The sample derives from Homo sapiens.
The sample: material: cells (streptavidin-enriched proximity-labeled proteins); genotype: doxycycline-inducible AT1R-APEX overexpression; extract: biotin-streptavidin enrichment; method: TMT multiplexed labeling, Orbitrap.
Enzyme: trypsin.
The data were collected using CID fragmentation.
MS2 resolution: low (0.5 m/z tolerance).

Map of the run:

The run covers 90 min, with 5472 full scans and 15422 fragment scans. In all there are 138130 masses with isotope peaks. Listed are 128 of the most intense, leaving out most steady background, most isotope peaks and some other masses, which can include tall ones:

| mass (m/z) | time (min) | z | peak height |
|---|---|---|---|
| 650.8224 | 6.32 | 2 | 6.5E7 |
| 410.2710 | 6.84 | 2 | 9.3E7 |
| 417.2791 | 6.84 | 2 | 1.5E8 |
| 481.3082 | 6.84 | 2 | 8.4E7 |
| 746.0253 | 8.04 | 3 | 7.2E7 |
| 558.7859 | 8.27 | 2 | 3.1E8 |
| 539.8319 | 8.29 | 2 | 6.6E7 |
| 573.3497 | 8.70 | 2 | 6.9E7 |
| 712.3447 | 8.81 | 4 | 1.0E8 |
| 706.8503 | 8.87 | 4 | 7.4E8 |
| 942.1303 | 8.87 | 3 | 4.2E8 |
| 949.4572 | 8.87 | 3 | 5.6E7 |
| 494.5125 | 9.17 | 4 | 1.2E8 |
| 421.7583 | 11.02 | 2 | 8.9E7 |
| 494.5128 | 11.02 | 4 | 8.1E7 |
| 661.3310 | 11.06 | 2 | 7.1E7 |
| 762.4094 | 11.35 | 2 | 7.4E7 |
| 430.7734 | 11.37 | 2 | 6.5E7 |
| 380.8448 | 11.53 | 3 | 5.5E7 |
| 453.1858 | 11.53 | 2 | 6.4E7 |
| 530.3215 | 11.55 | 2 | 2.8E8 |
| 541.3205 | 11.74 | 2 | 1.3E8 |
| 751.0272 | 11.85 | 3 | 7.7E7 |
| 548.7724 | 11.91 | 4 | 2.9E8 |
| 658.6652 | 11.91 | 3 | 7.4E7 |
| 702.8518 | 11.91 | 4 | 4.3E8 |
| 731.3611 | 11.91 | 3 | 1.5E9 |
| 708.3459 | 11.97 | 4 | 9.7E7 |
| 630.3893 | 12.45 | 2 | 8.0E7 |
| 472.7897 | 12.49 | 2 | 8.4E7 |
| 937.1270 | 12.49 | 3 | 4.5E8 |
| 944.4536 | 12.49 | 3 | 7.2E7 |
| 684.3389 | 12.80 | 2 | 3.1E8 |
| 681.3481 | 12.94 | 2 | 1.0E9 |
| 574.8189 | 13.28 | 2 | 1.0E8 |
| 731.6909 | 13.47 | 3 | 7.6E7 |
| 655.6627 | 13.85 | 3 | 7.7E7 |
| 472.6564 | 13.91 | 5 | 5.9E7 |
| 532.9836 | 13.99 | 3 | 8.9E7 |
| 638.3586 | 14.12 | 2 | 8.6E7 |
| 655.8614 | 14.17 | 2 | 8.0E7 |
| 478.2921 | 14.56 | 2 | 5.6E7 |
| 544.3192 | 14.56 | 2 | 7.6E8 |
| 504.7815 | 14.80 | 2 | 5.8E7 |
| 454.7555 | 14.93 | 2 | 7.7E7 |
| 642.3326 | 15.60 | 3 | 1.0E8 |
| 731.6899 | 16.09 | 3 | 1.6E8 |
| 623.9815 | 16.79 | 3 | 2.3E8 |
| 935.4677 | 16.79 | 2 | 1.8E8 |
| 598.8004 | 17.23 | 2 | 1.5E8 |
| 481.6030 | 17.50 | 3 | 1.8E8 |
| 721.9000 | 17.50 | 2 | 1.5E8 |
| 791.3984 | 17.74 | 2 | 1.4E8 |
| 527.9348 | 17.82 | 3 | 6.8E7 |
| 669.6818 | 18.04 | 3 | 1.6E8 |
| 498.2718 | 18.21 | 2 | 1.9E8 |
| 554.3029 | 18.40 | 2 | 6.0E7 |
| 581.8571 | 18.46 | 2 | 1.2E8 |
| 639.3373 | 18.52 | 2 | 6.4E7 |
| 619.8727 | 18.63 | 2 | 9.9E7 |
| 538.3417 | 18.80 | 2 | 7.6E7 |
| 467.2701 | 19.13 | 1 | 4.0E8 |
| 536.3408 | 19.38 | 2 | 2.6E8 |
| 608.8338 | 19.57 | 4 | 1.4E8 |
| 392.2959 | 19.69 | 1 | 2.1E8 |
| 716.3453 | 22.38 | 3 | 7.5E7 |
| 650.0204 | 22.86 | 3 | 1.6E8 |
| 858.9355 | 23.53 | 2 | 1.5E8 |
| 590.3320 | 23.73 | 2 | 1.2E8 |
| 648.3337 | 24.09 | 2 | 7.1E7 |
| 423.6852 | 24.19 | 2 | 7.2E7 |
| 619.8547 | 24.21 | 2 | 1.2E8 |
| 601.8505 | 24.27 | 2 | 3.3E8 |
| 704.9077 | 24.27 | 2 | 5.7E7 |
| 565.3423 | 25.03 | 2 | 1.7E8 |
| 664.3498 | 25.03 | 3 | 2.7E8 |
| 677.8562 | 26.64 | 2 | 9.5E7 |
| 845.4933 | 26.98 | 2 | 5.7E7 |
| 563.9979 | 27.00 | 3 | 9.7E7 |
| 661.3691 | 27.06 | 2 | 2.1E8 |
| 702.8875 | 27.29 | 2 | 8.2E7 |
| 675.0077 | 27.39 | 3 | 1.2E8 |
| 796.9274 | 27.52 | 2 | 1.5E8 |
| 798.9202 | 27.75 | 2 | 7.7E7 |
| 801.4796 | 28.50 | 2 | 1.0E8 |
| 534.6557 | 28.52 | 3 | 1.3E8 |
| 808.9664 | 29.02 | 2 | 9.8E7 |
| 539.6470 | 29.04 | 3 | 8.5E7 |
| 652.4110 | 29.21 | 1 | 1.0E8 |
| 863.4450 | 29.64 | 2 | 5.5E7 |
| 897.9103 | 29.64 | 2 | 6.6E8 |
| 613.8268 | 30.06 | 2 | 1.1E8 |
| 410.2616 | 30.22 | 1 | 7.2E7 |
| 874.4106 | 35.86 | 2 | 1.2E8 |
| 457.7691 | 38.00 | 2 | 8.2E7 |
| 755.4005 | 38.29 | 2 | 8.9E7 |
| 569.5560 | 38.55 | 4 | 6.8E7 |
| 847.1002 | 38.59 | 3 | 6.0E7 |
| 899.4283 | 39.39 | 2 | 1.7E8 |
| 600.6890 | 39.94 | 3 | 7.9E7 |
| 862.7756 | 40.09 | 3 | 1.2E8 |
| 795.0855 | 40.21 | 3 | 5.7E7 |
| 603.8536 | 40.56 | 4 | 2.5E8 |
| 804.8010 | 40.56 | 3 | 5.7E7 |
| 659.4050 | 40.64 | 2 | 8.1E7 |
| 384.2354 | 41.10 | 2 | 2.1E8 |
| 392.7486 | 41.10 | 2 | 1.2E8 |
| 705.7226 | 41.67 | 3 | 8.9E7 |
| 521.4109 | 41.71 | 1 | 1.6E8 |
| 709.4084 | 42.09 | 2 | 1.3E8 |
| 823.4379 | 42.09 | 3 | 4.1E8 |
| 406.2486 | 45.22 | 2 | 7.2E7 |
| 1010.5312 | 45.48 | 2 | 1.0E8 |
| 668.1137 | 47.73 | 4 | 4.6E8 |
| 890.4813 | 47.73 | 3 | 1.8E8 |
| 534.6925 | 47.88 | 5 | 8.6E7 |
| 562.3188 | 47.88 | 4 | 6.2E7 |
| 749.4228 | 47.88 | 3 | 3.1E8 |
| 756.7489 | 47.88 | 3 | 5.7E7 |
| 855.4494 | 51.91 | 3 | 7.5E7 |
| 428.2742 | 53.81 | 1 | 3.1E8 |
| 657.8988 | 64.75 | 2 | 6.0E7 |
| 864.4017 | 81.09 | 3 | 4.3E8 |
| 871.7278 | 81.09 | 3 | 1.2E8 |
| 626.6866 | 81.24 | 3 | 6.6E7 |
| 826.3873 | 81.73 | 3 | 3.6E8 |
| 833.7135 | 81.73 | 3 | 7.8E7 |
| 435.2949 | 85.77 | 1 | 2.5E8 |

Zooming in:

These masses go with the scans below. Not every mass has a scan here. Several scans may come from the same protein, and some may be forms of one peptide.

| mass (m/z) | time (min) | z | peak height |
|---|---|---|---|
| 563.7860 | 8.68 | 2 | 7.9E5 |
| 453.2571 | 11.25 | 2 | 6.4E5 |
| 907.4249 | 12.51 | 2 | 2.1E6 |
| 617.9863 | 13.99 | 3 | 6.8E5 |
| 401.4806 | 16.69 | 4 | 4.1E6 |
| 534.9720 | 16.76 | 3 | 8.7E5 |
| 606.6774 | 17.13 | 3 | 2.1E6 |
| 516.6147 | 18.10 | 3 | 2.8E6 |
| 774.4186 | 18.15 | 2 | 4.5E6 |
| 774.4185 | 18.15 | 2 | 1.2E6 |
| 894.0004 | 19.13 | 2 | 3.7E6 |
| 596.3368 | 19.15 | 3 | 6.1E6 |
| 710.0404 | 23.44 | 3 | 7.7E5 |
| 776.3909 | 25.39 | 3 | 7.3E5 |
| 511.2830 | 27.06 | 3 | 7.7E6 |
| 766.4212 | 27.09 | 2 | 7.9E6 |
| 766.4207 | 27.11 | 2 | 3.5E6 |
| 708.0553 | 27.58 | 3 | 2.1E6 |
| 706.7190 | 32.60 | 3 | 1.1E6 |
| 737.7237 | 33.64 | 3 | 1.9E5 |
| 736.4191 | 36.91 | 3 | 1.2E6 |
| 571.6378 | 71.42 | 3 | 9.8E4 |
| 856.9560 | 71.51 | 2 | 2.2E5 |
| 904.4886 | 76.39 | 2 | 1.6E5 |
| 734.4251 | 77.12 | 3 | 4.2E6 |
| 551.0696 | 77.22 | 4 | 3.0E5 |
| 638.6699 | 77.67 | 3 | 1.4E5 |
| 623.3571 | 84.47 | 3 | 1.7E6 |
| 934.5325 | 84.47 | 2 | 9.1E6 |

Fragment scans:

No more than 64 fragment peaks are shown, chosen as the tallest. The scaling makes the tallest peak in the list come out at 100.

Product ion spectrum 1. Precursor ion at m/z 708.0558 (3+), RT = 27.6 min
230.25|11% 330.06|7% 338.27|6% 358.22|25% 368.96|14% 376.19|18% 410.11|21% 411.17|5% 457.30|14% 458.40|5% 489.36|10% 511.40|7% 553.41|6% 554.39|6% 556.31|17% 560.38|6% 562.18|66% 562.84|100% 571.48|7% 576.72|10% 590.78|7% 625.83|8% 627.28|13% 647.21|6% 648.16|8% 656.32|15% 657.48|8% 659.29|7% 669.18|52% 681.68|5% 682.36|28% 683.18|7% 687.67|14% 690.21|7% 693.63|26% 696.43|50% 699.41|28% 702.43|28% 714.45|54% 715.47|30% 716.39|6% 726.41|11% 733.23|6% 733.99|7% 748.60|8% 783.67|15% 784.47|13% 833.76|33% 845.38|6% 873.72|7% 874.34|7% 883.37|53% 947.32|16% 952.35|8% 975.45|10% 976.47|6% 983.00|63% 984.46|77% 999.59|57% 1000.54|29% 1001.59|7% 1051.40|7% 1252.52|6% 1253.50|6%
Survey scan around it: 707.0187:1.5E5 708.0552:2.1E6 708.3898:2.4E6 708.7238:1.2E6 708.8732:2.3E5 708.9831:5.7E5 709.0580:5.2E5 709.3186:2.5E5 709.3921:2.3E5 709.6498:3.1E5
Peptide: no peptide assigned

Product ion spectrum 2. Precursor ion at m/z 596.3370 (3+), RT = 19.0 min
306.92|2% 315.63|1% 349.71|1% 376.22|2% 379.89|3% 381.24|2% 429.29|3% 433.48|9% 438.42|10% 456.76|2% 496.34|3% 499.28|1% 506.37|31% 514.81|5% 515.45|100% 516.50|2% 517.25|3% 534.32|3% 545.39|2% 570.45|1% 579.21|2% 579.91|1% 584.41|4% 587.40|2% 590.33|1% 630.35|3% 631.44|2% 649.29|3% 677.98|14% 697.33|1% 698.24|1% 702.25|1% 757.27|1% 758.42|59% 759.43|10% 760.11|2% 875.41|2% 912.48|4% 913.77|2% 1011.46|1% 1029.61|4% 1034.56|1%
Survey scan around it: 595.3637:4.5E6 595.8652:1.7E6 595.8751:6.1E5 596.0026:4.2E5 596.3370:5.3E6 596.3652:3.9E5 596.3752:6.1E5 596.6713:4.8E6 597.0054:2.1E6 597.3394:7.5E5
Peptide: [TMT6plex]-SVTLQPGPEDTGK[TMT6plex]
Probability correct: 99%
Ion assignments:
515.45  y8++
758.42  b5
506.37  y8-H2O++
677.98  b11++
759.43  b5 iso1
438.42  y6++
433.48  y2
912.48  b7
1029.61  y8
630.35  b4
534.32  y3
429.29  y6-H2O++
496.34  b8-H2O++
649.29  y4
875.41  y6
631.44  b4 iso1

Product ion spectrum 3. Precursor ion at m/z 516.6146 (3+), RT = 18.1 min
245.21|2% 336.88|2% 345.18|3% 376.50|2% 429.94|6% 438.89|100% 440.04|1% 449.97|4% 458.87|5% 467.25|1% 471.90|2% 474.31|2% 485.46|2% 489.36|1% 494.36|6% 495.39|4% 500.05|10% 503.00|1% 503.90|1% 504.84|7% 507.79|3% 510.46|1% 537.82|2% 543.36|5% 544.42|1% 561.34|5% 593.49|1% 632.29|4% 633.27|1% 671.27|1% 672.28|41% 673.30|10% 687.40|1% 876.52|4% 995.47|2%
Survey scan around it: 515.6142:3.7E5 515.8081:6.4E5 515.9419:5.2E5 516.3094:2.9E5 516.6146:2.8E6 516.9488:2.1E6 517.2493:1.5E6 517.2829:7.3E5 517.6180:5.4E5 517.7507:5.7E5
Peptide: [TMT6plex]-TVIEPM[Oxidation]ASEGLR
Probability correct: 99%
Ion assignments:
438.89  y8++
672.28  b4
673.30  b4 iso1
458.87  b6++
561.34  y5
632.29  y6
449.97  b6-H2O++
876.52  y8
345.18  y3
474.31  y4
485.46  b7-H2O++
633.27  y6 iso1

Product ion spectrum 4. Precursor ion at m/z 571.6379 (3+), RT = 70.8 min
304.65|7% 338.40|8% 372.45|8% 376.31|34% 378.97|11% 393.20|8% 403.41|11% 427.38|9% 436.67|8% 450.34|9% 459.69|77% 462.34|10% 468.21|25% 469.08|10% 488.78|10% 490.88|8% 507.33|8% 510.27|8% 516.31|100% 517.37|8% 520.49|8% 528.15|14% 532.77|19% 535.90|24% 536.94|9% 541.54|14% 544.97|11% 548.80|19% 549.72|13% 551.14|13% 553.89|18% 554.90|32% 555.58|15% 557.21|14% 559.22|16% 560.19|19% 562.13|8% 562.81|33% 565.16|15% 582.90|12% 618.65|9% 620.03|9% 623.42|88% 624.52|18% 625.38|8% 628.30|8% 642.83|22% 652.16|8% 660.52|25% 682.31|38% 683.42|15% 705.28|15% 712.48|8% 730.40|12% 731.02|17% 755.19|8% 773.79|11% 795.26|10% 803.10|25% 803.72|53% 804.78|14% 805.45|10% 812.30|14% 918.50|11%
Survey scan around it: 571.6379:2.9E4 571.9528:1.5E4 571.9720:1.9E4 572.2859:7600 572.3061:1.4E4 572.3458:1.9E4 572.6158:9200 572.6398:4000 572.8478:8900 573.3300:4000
Peptide: [TMT6plex]-DPAYELLITGGTYA
Probability correct: 90%
Ion assignments:
516.31  b7++
623.42  b9++
803.72  b13-H2O++
682.31  y7
468.21  y5
731.02  b12++
683.42  y7 iso1
918.50  b6
805.45  b5
469.08  y5 iso1
393.20  y4-H2O
652.16  b10++
510.27  y10-H2O++

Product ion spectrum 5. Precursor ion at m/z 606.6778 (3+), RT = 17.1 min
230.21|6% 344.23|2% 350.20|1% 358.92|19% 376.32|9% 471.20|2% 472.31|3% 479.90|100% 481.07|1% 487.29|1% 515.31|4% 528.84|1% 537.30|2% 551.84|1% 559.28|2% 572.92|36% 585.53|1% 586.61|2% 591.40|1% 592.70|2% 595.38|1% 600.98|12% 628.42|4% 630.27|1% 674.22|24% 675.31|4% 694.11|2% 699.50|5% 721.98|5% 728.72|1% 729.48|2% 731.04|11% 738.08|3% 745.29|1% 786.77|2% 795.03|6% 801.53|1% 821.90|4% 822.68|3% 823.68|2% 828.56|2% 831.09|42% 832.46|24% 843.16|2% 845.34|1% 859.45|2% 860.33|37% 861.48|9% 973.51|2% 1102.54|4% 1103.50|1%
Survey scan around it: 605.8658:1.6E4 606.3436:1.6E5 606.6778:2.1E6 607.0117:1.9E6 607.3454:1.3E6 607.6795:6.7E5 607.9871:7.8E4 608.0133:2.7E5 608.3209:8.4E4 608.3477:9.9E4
Peptide: [TMT6plex]-NQSDADLEALRK[TMT6plex]
Probability correct: 99%
Ion assignments:
479.90  y6++
860.33  b6
572.92  y8++
832.46  a6
674.22  y10++ or b4
358.92  y4++ or y7+++
600.98  parent-H2O+++
861.48  b6 iso1
376.32  y1
699.50  y4-NH3
721.98  b11++
628.42  y3-NH3
515.31  y2-NH3
1102.54  b8
738.08  y11++
472.31  b2
344.23  b1
559.28  b3
973.51  b7
1103.50  b8 iso1

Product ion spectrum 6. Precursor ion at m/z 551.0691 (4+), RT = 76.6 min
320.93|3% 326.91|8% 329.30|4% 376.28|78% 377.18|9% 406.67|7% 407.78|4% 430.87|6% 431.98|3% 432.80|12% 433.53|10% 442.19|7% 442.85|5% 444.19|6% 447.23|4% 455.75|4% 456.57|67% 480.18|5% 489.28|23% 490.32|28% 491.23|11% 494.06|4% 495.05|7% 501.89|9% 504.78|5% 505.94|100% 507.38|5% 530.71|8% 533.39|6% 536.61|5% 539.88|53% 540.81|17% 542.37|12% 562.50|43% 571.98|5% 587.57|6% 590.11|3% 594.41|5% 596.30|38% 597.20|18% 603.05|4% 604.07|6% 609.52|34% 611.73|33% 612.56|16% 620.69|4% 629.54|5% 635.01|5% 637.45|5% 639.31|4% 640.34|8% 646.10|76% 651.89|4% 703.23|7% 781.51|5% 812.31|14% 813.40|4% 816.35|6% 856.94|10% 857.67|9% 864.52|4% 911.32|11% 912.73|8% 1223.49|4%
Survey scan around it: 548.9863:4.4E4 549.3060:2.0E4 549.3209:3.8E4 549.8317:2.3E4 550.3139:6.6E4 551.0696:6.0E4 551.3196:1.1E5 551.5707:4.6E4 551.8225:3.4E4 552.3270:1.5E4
Peptide: [TMT6plex]-VDPVDGVVLVDPDYLK[TMT6plex]
Probability correct: 99%
Ion assignments:
505.94  b8++
376.28  y1
646.10  y9++
539.88  y7++
562.50  b9++
596.30  y8++
611.73  b10++
490.32  y6++
489.28  y2
812.31  b6
432.80  y5++
911.32  b7
856.94  b14++
377.18  y1 iso1
640.34  b4
444.19  b2
781.51  y12++
813.40  b6 iso1
864.52  y5
329.30  b1

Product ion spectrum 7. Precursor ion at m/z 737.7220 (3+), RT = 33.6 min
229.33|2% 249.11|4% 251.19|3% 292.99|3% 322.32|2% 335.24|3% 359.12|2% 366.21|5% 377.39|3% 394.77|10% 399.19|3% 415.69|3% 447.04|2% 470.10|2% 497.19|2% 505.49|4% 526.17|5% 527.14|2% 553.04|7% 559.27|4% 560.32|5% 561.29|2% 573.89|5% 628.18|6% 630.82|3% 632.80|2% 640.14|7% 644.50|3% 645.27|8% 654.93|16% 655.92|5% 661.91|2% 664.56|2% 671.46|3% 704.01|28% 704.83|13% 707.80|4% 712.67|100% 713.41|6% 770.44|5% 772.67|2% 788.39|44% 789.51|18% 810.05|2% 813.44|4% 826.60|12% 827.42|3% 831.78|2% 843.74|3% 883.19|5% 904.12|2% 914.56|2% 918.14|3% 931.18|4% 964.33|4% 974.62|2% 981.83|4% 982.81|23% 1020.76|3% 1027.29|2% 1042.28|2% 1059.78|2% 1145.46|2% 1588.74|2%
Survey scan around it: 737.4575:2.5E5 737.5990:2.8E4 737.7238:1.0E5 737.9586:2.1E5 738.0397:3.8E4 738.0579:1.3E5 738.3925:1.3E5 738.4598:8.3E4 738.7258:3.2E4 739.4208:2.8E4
Peptide: unassigned

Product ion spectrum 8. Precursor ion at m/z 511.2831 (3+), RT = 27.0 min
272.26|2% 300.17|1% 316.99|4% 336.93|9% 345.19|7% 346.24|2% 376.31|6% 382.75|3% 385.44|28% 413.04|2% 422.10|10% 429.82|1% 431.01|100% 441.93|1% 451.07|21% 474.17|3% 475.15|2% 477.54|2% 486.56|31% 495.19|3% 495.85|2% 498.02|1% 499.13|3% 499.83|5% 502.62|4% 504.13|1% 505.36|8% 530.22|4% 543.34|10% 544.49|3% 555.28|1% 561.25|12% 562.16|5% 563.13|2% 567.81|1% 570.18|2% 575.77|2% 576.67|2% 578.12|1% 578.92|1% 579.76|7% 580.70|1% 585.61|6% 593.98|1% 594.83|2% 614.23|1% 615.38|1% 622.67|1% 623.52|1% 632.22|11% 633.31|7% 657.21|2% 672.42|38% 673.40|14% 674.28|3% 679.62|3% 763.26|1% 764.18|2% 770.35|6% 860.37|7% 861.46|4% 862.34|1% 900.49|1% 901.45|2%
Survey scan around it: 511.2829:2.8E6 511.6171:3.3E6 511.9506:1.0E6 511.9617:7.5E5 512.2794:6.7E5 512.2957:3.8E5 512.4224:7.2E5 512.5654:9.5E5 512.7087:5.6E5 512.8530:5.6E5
Against scan 3, this peptide measures about 15.99 Da lighter. Recurring here: scan 3's b4, y3, y4, y5 and y6. Moved by the same mass, divided by the ion's charge: that scan's b6++ to 451.07, y8 to 860.37, y8++ to 431.01.
Peptide: [TMT6plex]-TVIEPMASEGLR
Probability correct: 99%
Ion assignments:
431.01  y8++
672.42  b4
486.56  b7++
385.44  b5++
451.07  b6++
673.40  b4 iso1
561.25  y5
632.22  y6
543.34  b3
422.10  y8-NH3++ or y8-H2O++
336.93  b4++
860.37  y8
345.19  y3
562.16  y5 iso1
861.46  y8 iso1
474.17  y4
495.19  y9++
544.49  b3 iso1
475.15  y4 iso1

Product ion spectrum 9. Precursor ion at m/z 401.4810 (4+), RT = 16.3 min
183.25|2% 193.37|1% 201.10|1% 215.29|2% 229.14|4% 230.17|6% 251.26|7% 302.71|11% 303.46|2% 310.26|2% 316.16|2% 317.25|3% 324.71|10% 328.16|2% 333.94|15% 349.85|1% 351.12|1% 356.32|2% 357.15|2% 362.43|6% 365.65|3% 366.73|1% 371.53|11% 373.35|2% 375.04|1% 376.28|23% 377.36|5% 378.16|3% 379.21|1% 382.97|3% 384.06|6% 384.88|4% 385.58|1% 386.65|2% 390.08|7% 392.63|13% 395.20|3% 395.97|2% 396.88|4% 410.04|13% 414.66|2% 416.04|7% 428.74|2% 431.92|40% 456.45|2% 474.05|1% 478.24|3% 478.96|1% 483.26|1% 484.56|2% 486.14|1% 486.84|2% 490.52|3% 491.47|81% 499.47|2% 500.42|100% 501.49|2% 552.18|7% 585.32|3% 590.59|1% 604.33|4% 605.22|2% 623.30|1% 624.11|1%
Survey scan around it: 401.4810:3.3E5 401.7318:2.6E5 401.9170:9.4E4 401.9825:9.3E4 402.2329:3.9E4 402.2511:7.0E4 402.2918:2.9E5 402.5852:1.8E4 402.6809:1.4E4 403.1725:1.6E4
Peptide: [TMT6plex]-RDFVDHLDK[TMT6plex]
Probability correct: 99%
Ion assignments:
500.42  b6++
491.47  y2
431.92  b5++
376.28  y1
333.94  b6+++
410.04  b8+++
302.71  y3++
371.53  y4++
324.71  b3++
377.36  y1 iso1
604.33  y3
478.24  y6++
605.22  y3 iso1

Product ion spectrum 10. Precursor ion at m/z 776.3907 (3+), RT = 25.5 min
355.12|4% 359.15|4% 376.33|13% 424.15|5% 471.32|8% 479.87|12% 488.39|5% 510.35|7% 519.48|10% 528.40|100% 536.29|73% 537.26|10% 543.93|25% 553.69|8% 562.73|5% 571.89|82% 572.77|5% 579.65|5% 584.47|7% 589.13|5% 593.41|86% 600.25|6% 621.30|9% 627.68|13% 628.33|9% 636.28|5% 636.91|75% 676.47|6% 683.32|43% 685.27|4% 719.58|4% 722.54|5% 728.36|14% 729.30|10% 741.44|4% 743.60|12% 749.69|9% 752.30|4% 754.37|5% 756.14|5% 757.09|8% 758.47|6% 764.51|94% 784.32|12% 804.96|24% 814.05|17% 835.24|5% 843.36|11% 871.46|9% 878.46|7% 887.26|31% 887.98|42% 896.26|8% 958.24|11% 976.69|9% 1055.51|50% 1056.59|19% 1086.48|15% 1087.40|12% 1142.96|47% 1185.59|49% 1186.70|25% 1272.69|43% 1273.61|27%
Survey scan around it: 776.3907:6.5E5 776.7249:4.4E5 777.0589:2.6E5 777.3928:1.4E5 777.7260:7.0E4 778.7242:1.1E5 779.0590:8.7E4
Peptide: [TMT6plex]-QLEQDDQVSPSSTFC[Carbamidomethyl]K[TMT6plex]
Probability correct: 99%
Ion assignments:
528.40  y7++
593.41  b8++
571.89  y8++
636.91  b9++
536.29  y2
1055.51  y7
1185.59  b8
1272.69  b9
683.32  y3
1273.61  b9 iso1
1186.70  b8 iso1
543.93  b7++
1056.59  y7 iso1
814.05  b13-H2O++
1086.48  b7
728.36  b4
376.33  y1
1087.40  b7 iso1
479.87  y6++ or b6++
784.32  y4
843.36  b5
537.26  y2 iso1
871.46  y5
621.30  y9++
976.69  b15++ or y15-H2O++
896.26  b14++
471.32  b2
584.47  b8-H2O++
600.25  b3
562.73  y8-H2O++
359.15  y1-NH3

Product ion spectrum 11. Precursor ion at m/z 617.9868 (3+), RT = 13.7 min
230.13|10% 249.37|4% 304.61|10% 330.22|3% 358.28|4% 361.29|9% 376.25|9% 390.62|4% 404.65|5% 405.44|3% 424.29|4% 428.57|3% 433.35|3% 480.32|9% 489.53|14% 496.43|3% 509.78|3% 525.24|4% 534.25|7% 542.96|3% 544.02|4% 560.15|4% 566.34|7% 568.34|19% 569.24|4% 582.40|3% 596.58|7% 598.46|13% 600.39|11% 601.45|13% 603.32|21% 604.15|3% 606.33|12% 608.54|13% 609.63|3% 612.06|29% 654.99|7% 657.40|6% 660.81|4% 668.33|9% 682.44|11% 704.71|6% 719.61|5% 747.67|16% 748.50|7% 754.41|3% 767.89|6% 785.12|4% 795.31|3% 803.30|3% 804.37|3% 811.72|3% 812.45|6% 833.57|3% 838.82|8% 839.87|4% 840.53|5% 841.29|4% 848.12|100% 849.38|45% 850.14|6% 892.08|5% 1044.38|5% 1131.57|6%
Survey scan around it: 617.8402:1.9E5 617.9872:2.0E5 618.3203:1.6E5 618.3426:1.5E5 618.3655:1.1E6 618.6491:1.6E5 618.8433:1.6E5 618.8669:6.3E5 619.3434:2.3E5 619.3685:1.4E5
Peptide: [TMT6plex]-LHQLSGSDQLESTAH
Probability correct: 99%
Ion assignments:
849.38  b14++
612.06  parent-H2O+++
608.54  b3
598.46  b9++
304.61  b3++
480.32  b2
361.29  b4++
534.25  b8++
566.34  y11++
654.99  b10++
657.40  y6
1131.57  y11
719.61  b11++
1044.38  y10
609.63  b3 iso1

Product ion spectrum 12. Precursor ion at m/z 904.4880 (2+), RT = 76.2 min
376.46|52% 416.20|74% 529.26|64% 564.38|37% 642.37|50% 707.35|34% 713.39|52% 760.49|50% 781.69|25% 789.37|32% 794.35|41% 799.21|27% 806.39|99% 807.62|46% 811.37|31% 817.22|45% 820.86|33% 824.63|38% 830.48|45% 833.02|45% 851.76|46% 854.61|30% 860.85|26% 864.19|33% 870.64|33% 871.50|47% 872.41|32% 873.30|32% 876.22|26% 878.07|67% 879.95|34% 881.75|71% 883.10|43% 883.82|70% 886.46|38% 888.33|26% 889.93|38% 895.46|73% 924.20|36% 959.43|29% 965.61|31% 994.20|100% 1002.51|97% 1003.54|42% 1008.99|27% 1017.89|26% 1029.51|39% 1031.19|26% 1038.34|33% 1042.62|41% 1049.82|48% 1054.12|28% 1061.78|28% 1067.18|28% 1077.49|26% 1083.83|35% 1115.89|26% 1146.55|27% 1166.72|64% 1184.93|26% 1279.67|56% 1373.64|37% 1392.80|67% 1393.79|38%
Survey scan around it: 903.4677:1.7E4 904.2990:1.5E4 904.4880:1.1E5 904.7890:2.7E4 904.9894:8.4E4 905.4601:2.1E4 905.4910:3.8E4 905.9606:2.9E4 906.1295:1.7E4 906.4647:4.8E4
Peptide: [TMT6plex]-ADIIASSDIEEFLR
Probability correct: 99%
Ion assignments:
806.39  y6
1002.51  b8
416.20  b2
895.46  parent-H2O++
1392.80  y12
1166.72  y10
529.26  b3
1279.67  y11
713.39  b5
642.37  b4
1003.54  b8 iso1
1393.79  y12 iso1
564.38  y4
1373.64  b11
1077.49  y9-H2O

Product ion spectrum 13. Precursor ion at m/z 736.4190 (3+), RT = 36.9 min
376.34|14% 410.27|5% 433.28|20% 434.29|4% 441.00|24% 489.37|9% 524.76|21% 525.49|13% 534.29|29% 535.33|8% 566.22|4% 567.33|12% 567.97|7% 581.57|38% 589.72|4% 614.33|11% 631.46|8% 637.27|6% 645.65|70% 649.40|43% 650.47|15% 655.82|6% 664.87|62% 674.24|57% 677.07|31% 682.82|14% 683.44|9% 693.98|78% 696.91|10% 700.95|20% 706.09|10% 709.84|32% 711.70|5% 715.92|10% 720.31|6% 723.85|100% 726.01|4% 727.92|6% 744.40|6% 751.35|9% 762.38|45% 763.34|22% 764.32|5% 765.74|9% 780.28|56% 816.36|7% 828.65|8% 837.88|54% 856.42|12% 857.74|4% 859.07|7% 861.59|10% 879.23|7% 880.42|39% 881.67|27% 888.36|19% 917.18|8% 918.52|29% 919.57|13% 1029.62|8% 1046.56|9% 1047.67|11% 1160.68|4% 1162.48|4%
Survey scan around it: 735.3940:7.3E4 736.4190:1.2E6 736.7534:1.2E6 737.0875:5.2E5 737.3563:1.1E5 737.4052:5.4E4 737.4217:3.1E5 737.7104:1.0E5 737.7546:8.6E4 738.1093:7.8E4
Peptide: [TMT6plex]-ELAAHEPAIQGVLDTGK[TMT6plex]
Probability correct: 99%
Ion assignments:
723.85  b12++
645.65  b10++
664.87  y11++ or b11-H2O++
674.24  b11++
780.28  b13++
837.88  b14++
762.38  y5
649.40  y4
880.42  b6
581.57  b9++
918.52  y7
534.29  y3
441.00  b6++
763.34  y5 iso1
524.76  b8++
433.28  y2
888.36  b15++
650.47  y4 iso1
376.34  y1 or b5++
919.57  y7 iso1
614.33  b4
861.59  y6
489.37  b7++
751.35  b5
1046.56  y8
828.65  b14-H2O++
535.33  y3 iso1
744.40  y5-H2O
434.29  y2 iso1

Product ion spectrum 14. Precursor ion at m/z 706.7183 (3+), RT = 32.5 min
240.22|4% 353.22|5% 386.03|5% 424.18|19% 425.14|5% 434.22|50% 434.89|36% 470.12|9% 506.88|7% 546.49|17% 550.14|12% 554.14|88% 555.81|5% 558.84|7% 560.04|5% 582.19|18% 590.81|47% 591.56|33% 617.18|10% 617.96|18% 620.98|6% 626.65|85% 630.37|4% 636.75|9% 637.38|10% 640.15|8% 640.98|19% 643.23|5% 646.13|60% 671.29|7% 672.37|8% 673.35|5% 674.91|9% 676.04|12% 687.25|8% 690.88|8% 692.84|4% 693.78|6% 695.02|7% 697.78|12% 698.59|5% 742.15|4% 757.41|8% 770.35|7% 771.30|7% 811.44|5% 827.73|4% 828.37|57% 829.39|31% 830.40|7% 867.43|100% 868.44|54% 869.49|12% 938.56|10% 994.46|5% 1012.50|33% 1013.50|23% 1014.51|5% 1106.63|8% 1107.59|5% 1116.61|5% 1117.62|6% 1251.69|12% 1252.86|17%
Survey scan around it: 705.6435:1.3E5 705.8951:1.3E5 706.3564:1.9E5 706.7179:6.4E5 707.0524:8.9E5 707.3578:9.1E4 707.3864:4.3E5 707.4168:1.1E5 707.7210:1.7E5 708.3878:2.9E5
Peptide: [TMT6plex]-LVAEDAPSPAAPPLSSGGPR
Probability correct: 90%
Ion assignments:
867.43  y9
554.14  y12++
626.65  b11++
646.13  y14++
828.37  b6
868.44  y9 iso1
434.22  y9++
590.81  b10++
1012.50  b8
829.39  b6 iso1
1013.50  b8 iso1
424.18  b2-H2O
582.19  b10-H2O++ or b10-NH3++
1251.69  b11
938.56  y10
617.18  b11-H2O++
636.75  y14-H2O++
674.91  b12++
470.12  y10++
757.41  b5
672.37  y15-H2O++
1106.63  y12
770.35  y8
1107.59  y12 iso1
994.46  b8-H2O
425.14  b2-H2O iso1

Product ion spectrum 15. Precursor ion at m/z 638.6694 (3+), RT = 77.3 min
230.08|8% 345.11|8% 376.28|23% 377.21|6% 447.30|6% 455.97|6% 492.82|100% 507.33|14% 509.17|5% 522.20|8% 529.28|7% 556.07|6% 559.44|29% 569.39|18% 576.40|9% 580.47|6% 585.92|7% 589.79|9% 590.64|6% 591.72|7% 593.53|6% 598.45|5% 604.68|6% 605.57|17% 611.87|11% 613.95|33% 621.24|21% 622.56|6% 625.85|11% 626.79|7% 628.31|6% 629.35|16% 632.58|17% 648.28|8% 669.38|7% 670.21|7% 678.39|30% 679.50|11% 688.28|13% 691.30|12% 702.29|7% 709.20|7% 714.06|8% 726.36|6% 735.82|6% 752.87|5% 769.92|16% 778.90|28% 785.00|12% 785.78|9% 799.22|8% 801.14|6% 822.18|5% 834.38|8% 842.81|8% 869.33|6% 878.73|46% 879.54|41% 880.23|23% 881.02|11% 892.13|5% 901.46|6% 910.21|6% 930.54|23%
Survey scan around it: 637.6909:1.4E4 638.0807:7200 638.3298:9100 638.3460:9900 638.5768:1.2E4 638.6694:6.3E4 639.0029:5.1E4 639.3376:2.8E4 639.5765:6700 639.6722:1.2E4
Peptide: [TMT6plex]-DVDEIEAWISEK[TMT6plex] with a sodium ion in place of a proton (+21.982 Da); the site is not settled
Probability correct: 90%
Ion assignments:
492.82  y6++
613.95  y8++
678.39  y9++
559.44  b3
930.54  b6
376.28  y1
769.92  b11++
688.28  b4
345.11  b1
377.21  y1 iso1
735.82  y10++

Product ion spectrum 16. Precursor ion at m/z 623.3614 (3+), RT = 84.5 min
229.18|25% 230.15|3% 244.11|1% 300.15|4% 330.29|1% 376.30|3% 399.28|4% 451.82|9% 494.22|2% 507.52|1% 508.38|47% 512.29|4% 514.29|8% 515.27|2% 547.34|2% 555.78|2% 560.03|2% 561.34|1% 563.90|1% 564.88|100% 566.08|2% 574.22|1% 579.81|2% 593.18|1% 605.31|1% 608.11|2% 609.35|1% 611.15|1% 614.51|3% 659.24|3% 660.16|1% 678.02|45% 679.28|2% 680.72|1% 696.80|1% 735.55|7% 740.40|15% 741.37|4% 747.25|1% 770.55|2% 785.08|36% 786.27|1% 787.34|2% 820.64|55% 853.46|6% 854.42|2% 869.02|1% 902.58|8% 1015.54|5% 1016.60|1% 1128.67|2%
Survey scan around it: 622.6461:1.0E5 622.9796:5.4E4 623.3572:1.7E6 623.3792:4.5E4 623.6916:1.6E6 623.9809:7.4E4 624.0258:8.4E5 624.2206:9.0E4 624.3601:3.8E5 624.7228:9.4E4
Peptide: [TMT6plex]-SENVQDLLLLDVAPL
Probability correct: 90%
Ion assignments:
564.88  b8++
820.64  b13++
508.38  b7++
678.02  b10++
785.08  b12++
229.18  y2
740.40  y7
451.82  b6++
514.29  y5
902.58  b6
735.55  b11++
853.46  y8
1015.54  b7
399.28  y4
300.15  y3
741.37  y7 iso1
659.24  b4
854.42  y8 iso1
1128.67  b8
515.27  y5 iso1
1016.60  b7 iso1
660.16  b4 iso1

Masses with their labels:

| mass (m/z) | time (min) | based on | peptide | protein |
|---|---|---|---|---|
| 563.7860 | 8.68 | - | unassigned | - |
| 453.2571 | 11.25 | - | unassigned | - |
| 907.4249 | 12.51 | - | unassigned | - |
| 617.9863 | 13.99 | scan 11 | [TMT6plex]-LHQLSGSDQLESTAH | SPAG9 |
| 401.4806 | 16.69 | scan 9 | [TMT6plex]-RDFVDHLDK[TMT6plex] | ARRB2 |
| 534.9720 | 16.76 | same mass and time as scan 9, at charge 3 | [TMT6plex]-RDFVDHLDK[TMT6plex] | ARRB2 |
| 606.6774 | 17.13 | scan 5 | [TMT6plex]-NQSDADLEALRK[TMT6plex] | TP53BP2 |
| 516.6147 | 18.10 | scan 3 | [TMT6plex]-TVIEPM[Oxidation]ASEGLR | ATP2B1 |
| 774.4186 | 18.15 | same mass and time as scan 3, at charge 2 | [TMT6plex]-TVIEPM[Oxidation]ASEGLR | ATP2B1 |
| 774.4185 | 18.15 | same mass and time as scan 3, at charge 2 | [TMT6plex]-TVIEPM[Oxidation]ASEGLR | ATP2B1 |
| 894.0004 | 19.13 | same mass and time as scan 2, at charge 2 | [TMT6plex]-SVTLQPGPEDTGK[TMT6plex] | ARRB2 (or a close relative) |
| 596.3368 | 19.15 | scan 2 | [TMT6plex]-SVTLQPGPEDTGK[TMT6plex] | ARRB2 (or a close relative) |
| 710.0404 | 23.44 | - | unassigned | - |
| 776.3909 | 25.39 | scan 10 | [TMT6plex]-QLEQDDQVSPSSTFC[Carbamidomethyl]K[TMT6plex] | ARRB2 |
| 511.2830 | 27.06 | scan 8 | [TMT6plex]-TVIEPMASEGLR | ATP2B1 |
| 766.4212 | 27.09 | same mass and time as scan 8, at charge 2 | [TMT6plex]-TVIEPMASEGLR | ATP2B1 |
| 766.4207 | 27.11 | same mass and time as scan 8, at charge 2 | [TMT6plex]-TVIEPMASEGLR | ATP2B1 |
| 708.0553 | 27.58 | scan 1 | unassigned | - |
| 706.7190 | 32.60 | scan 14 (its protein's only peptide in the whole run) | [TMT6plex]-LVAEDAPSPAAPPLSSGGPR | PDE8A (rests on one peptide) |
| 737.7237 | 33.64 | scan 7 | unassigned | - |
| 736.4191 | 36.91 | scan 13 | [TMT6plex]-ELAAHEPAIQGVLDTGK[TMT6plex] | SPTAN1 |
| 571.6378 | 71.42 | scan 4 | [TMT6plex]-DPAYELLITGGTYA | TSPAN3 |
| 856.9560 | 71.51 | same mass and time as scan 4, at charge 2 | [TMT6plex]-DPAYELLITGGTYA | TSPAN3 |
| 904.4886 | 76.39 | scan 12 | [TMT6plex]-ADIIASSDIEEFLR | TYRO3 |
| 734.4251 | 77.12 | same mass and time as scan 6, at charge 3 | [TMT6plex]-VDPVDGVVLVDPDYLK[TMT6plex] | ARRB2 |
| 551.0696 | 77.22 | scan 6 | [TMT6plex]-VDPVDGVVLVDPDYLK[TMT6plex] | ARRB2 |
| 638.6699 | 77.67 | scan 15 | [TMT6plex]-DVDEIEAWISEK[TMT6plex] and a sodium ion in place of a proton (+21.982 Da), position not fixed by the fragments | SPTAN1 |
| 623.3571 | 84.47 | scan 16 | [TMT6plex]-SENVQDLLLLDVAPL | HSPA1A |
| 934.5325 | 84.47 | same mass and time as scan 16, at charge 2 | [TMT6plex]-SENVQDLLLLDVAPL | HSPA1A |

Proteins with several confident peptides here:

- Scans 2, 6, 9 and 10: 4 peptides of Beta-arrestin-2 (ARRB2, P32121). These scans cover residues 26-50, 127-139 and 256-271 of its 409 residues. 1 of the peptides could also come from a close relative.
- Scans 13 and 15: 2 peptides of Spectrin alpha chain, non-erythrocytic 1 (SPTAN1, Q13813). These scans cover residues 1559-1570 and 1812-1828 of its 2472 residues.